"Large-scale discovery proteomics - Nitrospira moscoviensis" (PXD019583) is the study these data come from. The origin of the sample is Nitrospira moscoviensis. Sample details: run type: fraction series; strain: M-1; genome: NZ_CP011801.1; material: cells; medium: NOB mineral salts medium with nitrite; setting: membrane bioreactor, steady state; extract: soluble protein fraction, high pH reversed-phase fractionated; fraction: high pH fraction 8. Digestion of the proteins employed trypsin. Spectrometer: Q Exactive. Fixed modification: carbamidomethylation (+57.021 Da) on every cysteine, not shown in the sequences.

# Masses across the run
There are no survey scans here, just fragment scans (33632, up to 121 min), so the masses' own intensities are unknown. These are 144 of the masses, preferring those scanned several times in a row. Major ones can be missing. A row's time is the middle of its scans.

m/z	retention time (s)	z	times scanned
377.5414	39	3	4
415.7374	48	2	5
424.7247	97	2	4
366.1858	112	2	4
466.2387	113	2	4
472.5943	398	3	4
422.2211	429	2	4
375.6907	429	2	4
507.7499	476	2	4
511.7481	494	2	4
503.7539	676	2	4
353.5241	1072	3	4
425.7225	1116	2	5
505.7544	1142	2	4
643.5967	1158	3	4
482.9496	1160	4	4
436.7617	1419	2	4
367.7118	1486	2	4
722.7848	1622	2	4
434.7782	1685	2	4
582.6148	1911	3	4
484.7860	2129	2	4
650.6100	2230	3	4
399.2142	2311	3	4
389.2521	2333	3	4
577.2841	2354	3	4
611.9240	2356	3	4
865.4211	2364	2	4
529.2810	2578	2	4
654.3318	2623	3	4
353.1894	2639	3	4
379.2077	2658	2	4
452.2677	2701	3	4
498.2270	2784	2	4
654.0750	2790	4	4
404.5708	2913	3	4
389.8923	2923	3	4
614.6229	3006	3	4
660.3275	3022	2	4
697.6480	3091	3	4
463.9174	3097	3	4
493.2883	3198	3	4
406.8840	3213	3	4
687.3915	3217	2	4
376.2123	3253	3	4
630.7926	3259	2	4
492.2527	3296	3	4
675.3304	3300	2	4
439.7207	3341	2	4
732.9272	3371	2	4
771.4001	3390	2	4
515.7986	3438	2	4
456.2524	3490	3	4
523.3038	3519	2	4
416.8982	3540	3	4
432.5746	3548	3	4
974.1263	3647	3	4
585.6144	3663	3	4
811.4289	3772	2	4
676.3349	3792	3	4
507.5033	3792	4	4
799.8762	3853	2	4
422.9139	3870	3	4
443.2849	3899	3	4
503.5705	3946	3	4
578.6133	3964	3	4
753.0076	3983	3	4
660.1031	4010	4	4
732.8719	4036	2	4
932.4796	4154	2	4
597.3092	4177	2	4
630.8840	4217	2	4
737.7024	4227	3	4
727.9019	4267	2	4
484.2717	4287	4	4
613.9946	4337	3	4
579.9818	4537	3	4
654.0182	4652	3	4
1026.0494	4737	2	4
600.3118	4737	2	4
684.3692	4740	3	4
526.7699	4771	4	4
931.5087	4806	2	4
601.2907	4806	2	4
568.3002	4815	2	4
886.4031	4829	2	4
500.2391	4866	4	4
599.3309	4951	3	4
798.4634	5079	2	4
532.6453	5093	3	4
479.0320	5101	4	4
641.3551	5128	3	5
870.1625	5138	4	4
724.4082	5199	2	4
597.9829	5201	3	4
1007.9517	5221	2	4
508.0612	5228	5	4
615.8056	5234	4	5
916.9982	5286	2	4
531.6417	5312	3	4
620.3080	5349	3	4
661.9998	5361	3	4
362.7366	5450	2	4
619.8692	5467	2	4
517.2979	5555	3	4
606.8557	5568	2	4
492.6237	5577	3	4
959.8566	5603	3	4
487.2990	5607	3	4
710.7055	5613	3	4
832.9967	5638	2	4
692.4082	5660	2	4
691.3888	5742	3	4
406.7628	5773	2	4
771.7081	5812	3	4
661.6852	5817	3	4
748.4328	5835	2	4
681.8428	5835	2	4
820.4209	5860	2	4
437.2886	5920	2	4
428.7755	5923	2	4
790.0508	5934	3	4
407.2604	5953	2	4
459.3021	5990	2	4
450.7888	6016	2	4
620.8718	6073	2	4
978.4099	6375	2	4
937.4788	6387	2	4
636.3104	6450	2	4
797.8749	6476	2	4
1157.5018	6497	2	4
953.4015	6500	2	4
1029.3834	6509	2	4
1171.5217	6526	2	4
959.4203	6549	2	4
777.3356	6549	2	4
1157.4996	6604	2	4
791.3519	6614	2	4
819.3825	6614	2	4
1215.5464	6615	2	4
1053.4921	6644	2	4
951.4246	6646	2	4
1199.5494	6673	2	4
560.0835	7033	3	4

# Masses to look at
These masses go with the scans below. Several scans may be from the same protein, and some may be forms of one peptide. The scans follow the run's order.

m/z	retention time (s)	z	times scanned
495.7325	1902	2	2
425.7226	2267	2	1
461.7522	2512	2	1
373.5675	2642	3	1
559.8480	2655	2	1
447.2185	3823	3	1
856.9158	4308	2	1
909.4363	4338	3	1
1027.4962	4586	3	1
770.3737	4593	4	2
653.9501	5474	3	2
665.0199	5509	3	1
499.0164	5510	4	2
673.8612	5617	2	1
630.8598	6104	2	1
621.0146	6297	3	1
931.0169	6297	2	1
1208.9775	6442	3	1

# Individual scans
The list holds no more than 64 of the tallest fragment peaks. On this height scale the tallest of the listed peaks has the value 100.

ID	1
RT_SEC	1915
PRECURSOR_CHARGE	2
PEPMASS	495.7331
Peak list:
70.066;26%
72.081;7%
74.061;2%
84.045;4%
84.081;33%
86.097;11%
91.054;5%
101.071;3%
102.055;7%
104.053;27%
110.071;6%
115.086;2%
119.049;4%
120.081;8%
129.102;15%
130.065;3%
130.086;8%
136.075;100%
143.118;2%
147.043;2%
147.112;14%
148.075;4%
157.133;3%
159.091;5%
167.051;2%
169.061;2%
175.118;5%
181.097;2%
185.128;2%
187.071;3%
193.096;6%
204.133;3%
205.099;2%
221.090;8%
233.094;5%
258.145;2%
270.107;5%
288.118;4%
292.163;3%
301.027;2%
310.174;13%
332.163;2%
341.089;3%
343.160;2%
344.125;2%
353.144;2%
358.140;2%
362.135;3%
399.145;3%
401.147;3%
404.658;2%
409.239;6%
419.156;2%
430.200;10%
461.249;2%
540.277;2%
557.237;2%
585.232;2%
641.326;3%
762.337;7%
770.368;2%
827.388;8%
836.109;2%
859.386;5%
Matched peaks: 72.081 immonium V, 84.045 immonium E-H2O, 84.081 immonium K-NH3, 102.055 immonium E, 104.053 immonium M, 129.102 y1-H2O, 130.086 y1-NH3, 136.075 immonium Y, 147.112 y1, 169.061 internal GE-H2O, 187.071 internal GE, 193.096 a2, 205.099 internal TM-CO, 221.090 b2, 233.094 internal TM, 270.107 internal GET-H2O, 288.118 internal GET, 292.163 y2-H2O, 310.174 y2, 332.163 internal TMV, 344.125 internal ETM-H2O, 362.135 internal ETM, 409.239 y3, 419.156 internal GETM, 540.277 y4, 641.326 y5, 770.368 y6, 827.388 y7
Rank 1: YGETMVYK
How sure: almost certain, 99%
Another precursor seems to contribute: MPGDEWQK, charge 2, m/z 495.72; its peaks: 401.147 b4, 461.249 y3, 762.337 y6, 859.386 y7

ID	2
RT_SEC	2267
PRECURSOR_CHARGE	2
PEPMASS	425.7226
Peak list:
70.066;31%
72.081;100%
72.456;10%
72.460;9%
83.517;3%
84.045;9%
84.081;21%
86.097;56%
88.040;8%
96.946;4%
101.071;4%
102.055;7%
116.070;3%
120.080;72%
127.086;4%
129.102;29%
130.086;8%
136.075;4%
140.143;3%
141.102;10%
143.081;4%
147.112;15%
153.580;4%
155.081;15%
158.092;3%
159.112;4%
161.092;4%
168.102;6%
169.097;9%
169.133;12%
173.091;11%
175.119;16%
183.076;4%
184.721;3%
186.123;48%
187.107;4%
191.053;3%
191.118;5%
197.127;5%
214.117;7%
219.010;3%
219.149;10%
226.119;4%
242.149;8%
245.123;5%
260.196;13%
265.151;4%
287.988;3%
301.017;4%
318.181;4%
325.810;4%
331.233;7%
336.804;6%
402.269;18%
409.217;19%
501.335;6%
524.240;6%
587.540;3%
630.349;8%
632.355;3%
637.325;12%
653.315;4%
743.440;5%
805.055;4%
Matched peaks: 72.081 immonium V, 86.097 immonium L/I, 88.040 immonium D, 120.080 immonium F, 158.092 y1-NH3, 175.119 y1, 186.123 a2, 214.117 b2, 245.123 y2-NH3, 409.217 y3, 524.240 y4, 637.325 y5
Rank 1: NVIDFSR
How sure: highly likely, 95%

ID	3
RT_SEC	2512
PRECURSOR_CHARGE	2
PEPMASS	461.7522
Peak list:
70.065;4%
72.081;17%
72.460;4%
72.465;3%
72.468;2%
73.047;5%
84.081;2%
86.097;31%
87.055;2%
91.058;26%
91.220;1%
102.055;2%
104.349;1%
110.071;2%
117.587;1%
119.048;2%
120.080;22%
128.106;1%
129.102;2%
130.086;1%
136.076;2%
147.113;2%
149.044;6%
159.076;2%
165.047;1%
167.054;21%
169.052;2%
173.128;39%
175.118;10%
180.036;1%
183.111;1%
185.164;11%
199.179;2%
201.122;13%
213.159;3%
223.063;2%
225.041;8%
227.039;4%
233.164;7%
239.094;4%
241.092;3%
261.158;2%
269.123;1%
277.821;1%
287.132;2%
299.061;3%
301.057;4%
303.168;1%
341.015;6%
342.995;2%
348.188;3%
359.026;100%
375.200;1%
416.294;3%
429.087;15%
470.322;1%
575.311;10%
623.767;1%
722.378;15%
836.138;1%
Matched peaks: 86.097 immonium L/I, 102.055 immonium E, 120.080 immonium F, 173.128 a2, 175.118 y1, 183.111 b2-H2O, 201.122 b2, 287.132 y2-NH3, 348.188 b3, 375.200 y3, 575.311 y5, 722.378 y6
Rank 1: SLFLSAER
How sure: highly likely, 95%

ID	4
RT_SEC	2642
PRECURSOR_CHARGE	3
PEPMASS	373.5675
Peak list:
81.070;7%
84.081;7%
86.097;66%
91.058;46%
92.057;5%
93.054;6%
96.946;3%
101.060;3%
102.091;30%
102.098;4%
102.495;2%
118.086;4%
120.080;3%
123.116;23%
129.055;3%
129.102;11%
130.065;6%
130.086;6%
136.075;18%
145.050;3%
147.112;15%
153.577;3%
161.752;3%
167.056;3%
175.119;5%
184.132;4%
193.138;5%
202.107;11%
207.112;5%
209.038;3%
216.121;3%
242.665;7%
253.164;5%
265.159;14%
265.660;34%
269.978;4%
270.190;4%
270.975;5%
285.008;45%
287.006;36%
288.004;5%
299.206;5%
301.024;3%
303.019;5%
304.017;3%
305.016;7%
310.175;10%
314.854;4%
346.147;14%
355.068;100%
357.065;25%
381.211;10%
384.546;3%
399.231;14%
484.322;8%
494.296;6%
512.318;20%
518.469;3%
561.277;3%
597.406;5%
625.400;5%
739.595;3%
Matched peaks: 84.081 immonium K-NH3, 86.097 immonium L/I, 129.102 y1-H2O, 130.086 y1-NH3, 136.075 immonium Y, 147.112 y1, 253.164 b2-NH3, 270.190 b2, 310.175 y2, 381.211 y3, 399.231 b3, 484.322 a4, 494.296 y4, 512.318 b4, 597.406 a5, 625.400 b5
Rank 1: IRELILAYK
How sure: almost certain, 99%

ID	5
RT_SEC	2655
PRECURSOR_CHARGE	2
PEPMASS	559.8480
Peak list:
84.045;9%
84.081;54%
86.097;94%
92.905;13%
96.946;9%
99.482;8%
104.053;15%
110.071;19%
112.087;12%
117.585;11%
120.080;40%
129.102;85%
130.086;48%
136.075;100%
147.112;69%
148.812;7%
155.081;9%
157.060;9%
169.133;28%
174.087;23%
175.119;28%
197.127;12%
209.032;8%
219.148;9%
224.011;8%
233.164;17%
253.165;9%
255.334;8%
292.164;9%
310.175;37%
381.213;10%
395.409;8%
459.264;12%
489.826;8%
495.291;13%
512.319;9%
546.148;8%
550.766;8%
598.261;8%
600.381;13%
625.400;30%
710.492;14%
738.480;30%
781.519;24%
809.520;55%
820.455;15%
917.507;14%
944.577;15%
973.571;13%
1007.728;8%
Same neutral mass as scan 4, at another charge and at about the same time. Recurring here: scan 4's b4, b5, y1, y2 and y3.
Matched peaks: 84.045 immonium E-H2O, 84.081 immonium K-NH3, 86.097 immonium L/I, 112.087 immonium R-NH3, 129.102 y1-H2O, 130.086 y1-NH3, 136.075 immonium Y, 147.112 y1, 253.165 b2-NH3, 292.164 y2-H2O, 310.175 y2, 381.213 y3, 495.291 b4-NH3, 512.319 b4, 625.400 b5, 710.492 a6, 738.480 b6, 809.520 b7
Rank 1: IRELILAYK
How sure: almost certain, 99%

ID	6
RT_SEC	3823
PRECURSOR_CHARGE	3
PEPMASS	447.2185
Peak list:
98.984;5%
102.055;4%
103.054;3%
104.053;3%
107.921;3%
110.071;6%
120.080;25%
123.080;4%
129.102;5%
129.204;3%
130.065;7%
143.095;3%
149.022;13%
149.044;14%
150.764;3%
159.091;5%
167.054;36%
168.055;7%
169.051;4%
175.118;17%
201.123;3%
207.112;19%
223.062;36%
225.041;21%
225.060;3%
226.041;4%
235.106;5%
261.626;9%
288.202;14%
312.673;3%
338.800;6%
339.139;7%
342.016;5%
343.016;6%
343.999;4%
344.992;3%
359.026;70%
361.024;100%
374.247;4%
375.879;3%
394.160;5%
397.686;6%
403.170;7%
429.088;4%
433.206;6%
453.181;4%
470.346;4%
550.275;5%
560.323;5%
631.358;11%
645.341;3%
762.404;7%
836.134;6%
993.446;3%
Matched peaks: 104.053 immonium M, 120.080 immonium F, 159.091 immonium W, 175.118 y1, 201.123 b2, 374.247 y3, 560.323 y4, 631.358 y5, 762.404 y6
Rank 1: LSFDDMAWAKR
How sure: highly likely, 90%

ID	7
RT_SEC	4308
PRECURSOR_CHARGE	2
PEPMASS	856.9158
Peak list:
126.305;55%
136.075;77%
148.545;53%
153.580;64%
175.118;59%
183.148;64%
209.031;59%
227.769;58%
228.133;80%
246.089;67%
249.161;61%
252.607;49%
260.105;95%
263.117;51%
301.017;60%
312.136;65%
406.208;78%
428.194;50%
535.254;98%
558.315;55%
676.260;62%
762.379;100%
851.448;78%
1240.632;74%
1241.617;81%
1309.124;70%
Matched peaks: 136.075 immonium Y, 246.089 b3, 406.208 y3, 535.254 y4, 762.379 y6, 1240.632 y10
Rank 1: GGMQVYTTLNLEMQK
How sure: highly likely, 90%

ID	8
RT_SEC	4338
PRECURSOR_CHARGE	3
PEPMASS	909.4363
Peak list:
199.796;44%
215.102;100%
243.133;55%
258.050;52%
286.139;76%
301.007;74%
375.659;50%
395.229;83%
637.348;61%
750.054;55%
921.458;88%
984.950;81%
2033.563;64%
Matched peaks: 215.102 b2, 243.133 internal LE, 286.139 b3, 395.229 y3, 637.348 y5, 984.950 y18++
Rank 1: VDASTGLLESDQEGEGDKGTVELFTK isolated at M+1
How sure: about even, 60%

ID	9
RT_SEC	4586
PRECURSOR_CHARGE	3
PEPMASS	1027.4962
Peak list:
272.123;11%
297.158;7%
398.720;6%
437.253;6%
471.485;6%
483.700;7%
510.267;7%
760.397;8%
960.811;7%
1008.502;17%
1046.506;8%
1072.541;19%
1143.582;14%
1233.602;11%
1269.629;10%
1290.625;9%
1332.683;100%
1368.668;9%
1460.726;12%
Matched peaks: 272.123 b3, 437.253 y3, 1072.541 y8, 1143.582 y9, 1368.668 y23++
Rank 1: EAAAAEALNFHRPGSEHFAPYFVEYVR isolated at M+2
How sure: about even, 55%

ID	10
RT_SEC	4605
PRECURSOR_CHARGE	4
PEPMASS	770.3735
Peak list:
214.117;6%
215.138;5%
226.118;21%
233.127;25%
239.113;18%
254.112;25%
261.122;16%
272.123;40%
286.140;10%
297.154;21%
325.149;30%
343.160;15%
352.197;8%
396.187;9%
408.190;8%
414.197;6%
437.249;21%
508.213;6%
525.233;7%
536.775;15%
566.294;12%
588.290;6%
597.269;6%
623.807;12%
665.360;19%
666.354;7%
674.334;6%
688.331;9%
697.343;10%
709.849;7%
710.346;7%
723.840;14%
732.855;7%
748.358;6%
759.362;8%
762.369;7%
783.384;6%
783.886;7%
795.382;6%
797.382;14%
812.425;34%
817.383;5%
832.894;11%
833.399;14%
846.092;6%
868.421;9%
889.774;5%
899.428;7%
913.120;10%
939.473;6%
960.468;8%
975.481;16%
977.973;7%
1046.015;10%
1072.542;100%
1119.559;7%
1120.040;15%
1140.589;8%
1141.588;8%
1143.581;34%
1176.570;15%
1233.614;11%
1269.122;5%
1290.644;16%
Matched peaks: 214.117 internal AAA, 233.127 internal PY-CO, 254.112 b3-H2O, 261.122 internal PY, 272.123 b3, 325.149 b4-H2O, 343.160 b4, 396.187 b5-H2O, 408.190 internal PYF, 414.197 b5, 437.249 y3, 508.213 internal PGSEH, 525.233 b6-H2O, 536.775 y8++, 566.294 y4, 665.360 y5, 709.849 b14-NH3++, 710.346 b14-NH3++ iso1, 812.425 y6, 817.383 b16-H2O++, 846.092 y21+++, 899.428 y15++, 975.481 y7, 1046.015 y17++, 1072.542 y8, 1119.559 y18++, 1143.581 y9, 1176.570 y19++, 1290.644 y10
Rank 1: EAAAAEALNFHRPGSEHFAPYFVEYVR
How sure: almost certain, 99%

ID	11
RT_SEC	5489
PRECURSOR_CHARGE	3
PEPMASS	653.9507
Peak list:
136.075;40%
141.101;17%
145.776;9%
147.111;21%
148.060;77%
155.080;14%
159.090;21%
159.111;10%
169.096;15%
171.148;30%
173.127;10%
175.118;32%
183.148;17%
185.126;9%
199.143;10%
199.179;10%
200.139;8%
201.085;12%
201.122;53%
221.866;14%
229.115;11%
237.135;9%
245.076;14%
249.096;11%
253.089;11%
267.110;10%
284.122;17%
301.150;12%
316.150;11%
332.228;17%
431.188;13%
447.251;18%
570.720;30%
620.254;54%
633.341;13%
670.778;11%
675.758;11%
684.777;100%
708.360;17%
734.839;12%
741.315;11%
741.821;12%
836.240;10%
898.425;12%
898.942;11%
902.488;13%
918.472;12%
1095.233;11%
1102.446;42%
Matched peaks: 136.075 immonium Y, 141.101 internal PA-CO, 148.060 y1, 169.096 internal PA, 201.085 y2-H2O, 201.122 a2, 229.115 b2, 237.135 internal VH, 245.076 internal DE, 249.096 internal HE-H2O, 267.110 internal HE, 316.150 y3, 620.254 b10++, 684.777 b11++, 741.315 b12++, 741.821 b12++ iso1, 1102.446 b9
Rank 1: DLDEMHDFVHEIYPAE
How sure: highly likely, 90%

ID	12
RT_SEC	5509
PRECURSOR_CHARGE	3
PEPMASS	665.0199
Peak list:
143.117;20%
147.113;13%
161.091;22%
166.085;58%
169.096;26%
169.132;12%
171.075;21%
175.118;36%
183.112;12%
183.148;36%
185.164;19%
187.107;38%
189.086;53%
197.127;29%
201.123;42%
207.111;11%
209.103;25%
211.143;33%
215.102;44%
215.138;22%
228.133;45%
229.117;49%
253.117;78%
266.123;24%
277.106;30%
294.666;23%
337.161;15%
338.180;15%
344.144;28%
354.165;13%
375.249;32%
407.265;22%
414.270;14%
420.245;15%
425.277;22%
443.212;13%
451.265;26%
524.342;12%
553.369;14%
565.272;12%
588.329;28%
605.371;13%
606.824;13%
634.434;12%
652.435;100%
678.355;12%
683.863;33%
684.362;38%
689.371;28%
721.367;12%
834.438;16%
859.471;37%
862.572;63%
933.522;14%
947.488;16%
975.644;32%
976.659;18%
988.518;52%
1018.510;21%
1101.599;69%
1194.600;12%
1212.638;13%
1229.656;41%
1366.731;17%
Matched peaks: 175.118 y1, 187.107 a2, 215.102 b2, 294.666 y4++, 337.161 internal AHQ, 338.180 y2, 344.144 internal DLD, 443.212 b4, 451.265 y3, 588.329 y4, 606.824 y10-NH3++, 683.863 y11++, 684.362 y11++ iso1, 689.371 y5, 859.471 y7, 947.488 y16++, 988.518 y8, 1101.599 y9, 1212.638 y10-NH3, 1229.656 y10, 1366.731 y11
Rank 1: VDLDLAHQIEGLTHLYR
How sure: almost certain, 99%

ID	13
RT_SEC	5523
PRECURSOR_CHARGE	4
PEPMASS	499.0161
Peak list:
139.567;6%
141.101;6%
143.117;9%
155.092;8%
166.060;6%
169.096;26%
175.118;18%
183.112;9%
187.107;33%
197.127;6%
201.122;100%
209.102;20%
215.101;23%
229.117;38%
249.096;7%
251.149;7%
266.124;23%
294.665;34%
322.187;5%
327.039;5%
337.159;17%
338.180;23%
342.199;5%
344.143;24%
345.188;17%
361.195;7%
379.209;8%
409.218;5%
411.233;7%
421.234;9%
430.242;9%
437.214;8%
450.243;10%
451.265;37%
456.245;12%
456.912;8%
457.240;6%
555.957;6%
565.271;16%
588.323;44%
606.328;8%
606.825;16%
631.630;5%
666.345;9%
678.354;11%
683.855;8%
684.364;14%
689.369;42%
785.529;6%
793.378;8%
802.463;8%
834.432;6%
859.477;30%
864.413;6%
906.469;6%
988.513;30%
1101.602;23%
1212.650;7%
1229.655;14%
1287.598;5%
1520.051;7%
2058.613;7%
The same neutral mass as scan 12, at another charge and at about the same time. The peaks in common include that scan's y4, y4++, y5, y7, y8, y9, y10 and y11++.
Matched peaks: 175.118 y1, 187.107 a2, 201.122 internal DL-CO, 209.102 internal AH, 215.101 b2, 229.117 internal DL, 251.149 internal HL, 266.124 internal HQ, 294.665 y4++, 322.187 internal LAH, 337.159 internal AHQ, 338.180 y2, 342.199 internal LDL, 344.143 internal DLD, 345.188 y5++, 379.209 internal HQI, 409.218 internal GLTH, 421.234 y7-H2O++, 430.242 y7++, 437.214 internal DLAH, 450.243 internal LAHQ, 451.265 y3, 456.245 y11+++, 555.957 y14+++, 588.323 y4, 606.328 y10-H2O++, 606.825 y10-NH3++, 683.855 y11++, 689.369 y5, 802.463 y6, 859.477 y7, 988.513 y8, 1101.602 y9, 1212.650 y10-NH3, 1229.655 y10
Rank 1: VDLDLAHQIEGLTHLYR
How sure: almost certain, 99%

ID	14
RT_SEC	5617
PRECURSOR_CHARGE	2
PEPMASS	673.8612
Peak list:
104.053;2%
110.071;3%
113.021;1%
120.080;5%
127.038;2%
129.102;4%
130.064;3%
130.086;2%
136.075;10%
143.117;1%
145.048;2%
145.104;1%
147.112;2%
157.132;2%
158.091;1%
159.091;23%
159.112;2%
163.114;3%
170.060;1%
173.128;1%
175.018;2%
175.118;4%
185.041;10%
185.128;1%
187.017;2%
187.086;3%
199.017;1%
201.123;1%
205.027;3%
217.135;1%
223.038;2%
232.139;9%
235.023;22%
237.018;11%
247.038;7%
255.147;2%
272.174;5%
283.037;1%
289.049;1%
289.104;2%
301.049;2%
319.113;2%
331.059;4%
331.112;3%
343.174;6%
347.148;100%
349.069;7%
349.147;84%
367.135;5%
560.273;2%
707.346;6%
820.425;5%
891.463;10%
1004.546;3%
Matched peaks: 120.080 immonium F, 129.102 a2, 158.091 y1-NH3, 159.091 immonium W, 175.118 y1, 232.139 y2, 343.174 b3, 560.273 y5, 707.346 y6, 820.425 y7, 891.463 y8, 1004.546 y9
Rank 1: GVWIALFNVDGR
How sure: almost certain, 99%

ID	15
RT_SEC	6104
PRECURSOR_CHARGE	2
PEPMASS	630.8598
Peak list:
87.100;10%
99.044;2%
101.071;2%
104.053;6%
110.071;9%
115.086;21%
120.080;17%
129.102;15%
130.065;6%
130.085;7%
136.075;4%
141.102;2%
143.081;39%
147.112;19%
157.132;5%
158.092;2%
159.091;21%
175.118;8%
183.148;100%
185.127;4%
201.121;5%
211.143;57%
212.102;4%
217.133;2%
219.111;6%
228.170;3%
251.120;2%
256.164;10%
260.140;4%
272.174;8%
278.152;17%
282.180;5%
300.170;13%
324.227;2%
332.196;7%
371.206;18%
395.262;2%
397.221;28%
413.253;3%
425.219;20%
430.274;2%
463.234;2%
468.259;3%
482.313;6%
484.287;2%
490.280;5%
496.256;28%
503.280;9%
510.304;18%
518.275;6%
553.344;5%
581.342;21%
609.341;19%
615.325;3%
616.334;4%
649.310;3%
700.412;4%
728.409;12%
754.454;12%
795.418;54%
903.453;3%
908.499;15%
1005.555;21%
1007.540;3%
Matched peaks: 104.053 immonium M, 115.086 a2, 120.080 immonium F, 129.102 y1-H2O, 130.085 y1-NH3, 143.081 b2, 147.112 y1, 157.132 internal AL-CO, 159.091 immonium W, 183.148 internal LP-CO, 185.127 internal AL, 211.143 internal LP, 219.111 internal AF, 228.170 a3, 256.164 b3, 260.140 y2-H2O, 272.174 internal IW-CO, 278.152 y2, 282.180 internal ALP, 300.170 internal IW, 324.227 internal LPI, 332.196 internal LAF, 371.206 internal WLA, 395.262 internal ALPI, 397.221 internal PIW, 413.253 internal IWL, 425.219 y3, 463.234 internal LAFM, 484.287 internal IWLA, 496.256 y4, 503.280 y8++, 510.304 internal LPIW, 518.275 internal WLAF, 581.342 internal PIWLA, 609.341 y5, 728.409 internal PIWLAF, 795.418 y6, 908.499 y7, 1005.555 y8
Rank 1: AALPIWLAFMK
How sure: almost certain, 99%

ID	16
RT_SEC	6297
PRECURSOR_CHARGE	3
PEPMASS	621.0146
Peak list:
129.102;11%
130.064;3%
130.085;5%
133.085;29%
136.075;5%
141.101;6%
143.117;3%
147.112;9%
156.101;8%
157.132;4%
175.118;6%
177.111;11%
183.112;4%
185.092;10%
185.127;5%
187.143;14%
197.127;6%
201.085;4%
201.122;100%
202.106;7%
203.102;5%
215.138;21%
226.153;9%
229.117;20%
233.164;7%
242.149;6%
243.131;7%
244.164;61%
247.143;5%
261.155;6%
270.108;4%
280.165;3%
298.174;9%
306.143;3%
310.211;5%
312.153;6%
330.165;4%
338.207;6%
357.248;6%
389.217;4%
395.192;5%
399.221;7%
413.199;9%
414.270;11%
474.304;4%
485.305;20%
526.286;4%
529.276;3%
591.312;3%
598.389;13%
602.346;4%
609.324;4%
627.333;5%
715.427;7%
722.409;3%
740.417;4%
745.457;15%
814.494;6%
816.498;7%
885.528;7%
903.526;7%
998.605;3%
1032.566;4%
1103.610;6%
Matched peaks: 129.102 y1-H2O, 130.085 y1-NH3, 147.112 y1, 157.132 internal LA-CO, 185.092 internal TT-H2O, 185.127 internal LA, 187.143 internal IT-CO, 197.127 internal IT-H2O, 201.085 internal AE, 201.122 a2, 203.102 internal TT, 215.138 internal IT, 226.153 y2-H2O, 229.117 b2, 242.149 internal LAG, 244.164 y2, 306.143 internal SAF, 312.153 b3-H2O, 330.165 b3, 357.248 y3, 389.217 internal FLAG, 413.199 b4-H2O, 414.270 y4, 485.305 y5, 526.286 b5-H2O, 598.389 y6, 627.333 b6-H2O, 740.417 b7-H2O, 745.457 y7, 816.498 y8, 903.526 y9, 1032.566 y10, 1103.610 y11
Rank 1: DITTLTLAESAFLAGLPK
How sure: almost certain, 99%

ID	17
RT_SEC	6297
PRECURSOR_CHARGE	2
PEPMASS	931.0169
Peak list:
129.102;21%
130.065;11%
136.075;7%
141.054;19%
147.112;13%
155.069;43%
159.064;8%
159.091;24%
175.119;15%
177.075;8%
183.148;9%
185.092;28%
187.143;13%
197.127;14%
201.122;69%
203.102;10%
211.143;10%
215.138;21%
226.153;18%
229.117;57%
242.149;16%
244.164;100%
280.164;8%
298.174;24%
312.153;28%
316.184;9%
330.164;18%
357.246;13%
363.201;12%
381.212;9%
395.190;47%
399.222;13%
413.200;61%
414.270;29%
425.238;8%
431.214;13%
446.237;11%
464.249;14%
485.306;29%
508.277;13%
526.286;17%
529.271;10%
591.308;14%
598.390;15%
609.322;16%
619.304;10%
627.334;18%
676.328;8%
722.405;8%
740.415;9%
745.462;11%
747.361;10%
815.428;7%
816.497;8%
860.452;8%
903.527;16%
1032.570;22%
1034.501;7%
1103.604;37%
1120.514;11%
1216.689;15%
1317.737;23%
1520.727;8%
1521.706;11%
Same neutral mass as scan 16, at another charge and at about the same time. Recurring here: that scan's y4, y5, y6, y7, y8, y9, y10 and y11.
Matched peaks: 129.102 y1-H2O, 147.112 y1, 183.148 internal LP-CO, 185.092 internal TT-H2O, 187.143 internal IT-CO, 197.127 internal IT-H2O, 201.122 a2, 203.102 internal TT, 211.143 internal LP, 215.138 internal IT, 226.153 y2-H2O, 229.117 b2, 242.149 internal LAG, 244.164 y2, 298.174 internal ITT-H2O, 312.153 b3-H2O, 316.184 internal ITT, 330.164 b3, 357.246 y3, 413.200 b4-H2O, 414.270 y4, 431.214 b4, 485.306 y5, 508.277 y10-NH3++, 526.286 b5-H2O, 598.390 y6, 627.334 b6-H2O, 740.415 b7-H2O, 745.462 y7, 816.497 y8, 903.527 y9, 1032.570 y10, 1103.604 y11, 1216.689 y12, 1317.737 y13
Rank 1: DITTLTLAESAFLAGLPK
How sure: almost certain, 99%

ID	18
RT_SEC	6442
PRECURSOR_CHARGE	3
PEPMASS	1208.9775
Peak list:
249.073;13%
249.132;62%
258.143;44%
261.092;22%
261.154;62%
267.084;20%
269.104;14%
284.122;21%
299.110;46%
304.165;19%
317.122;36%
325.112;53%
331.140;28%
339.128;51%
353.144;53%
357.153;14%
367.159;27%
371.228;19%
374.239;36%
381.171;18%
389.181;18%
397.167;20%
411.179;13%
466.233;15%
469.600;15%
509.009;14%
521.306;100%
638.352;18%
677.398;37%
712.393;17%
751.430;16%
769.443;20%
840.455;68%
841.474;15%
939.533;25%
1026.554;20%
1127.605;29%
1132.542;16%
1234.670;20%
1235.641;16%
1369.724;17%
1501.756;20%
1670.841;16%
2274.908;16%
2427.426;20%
Matched peaks: 258.143 b3, 261.154 y2, 284.122 internal PAD, 304.165 internal GVF, 371.228 b4, 374.239 y3, 521.306 y4, 638.352 b7-H2O, 677.398 y6, 751.430 b8-H2O, 769.443 b8, 840.455 y7, 939.533 y8, 1026.554 y9, 1127.605 y10, 1234.670 b13-H2O, 1369.724 y12
Rank 1: TVGITSPLPADLSLGLGSSSVGLMELTSVYGVFLNK isolated at M+2
How sure: highly likely, 90%

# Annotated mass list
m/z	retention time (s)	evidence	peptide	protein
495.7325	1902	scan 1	YGETMVYK	mrcA
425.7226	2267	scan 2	NVIDFSR	mrcA
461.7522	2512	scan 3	SLFLSAER	mrcA
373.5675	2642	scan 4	IRELILAYK	mrcA
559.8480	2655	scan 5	IRELILAYK	mrcA
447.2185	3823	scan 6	LSFDDMAWAKR	mrcA
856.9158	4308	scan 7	GGMQVYTTLNLEMQK	mrcA
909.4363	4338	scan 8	VDASTGLLESDQEGEGDKGTVELFTK isolated at M+1 (uncertain)	mrcA, if the peptide is right
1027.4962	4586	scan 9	EAAAAEALNFHRPGSEHFAPYFVEYVR isolated at M+2 (uncertain)	mrcA, if the peptide is right
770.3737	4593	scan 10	EAAAAEALNFHRPGSEHFAPYFVEYVR	mrcA
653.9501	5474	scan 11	DLDEMHDFVHEIYPAE	DUF3209 domain-containing protein (A0A0K2GAP3)
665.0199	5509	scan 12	VDLDLAHQIEGLTHLYR	DUF3209 domain-containing protein (A0A0K2GAP3)
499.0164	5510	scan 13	VDLDLAHQIEGLTHLYR	DUF3209 domain-containing protein (A0A0K2GAP3)
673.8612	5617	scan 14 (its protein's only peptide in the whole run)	GVWIALFNVDGR	Putative Rieske-type ferredoxin (A0A0K2GC21) (rests on one peptide)
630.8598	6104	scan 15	AALPIWLAFMK	mrcA
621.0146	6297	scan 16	DITTLTLAESAFLAGLPK	mrcA
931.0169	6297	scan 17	DITTLTLAESAFLAGLPK	mrcA
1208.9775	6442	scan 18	TVGITSPLPADLSLGLGSSSVGLMELTSVYGVFLNK isolated at M+2	mrcA

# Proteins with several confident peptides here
- Scans 1, 2, 3, 4, 5, 6, 7, 10, 15, 16, 17 and 18: 10 peptides of Penicillin-binding protein 1A (mrcA, A0A0K2GID9). These scans cover residues 146-153, 159-167, 205-222, 259-285, 292-314, 386-396, 560-602 and 709-719 of its 800 residues. Scans 8 and 9 may belong here too.
- Scans 11, 12 and 13: 2 peptides of DUF3209 domain-containing protein (NITMOv2_1591, A0A0K2GAP3). These scans cover residues 92-124 of its 124 residues.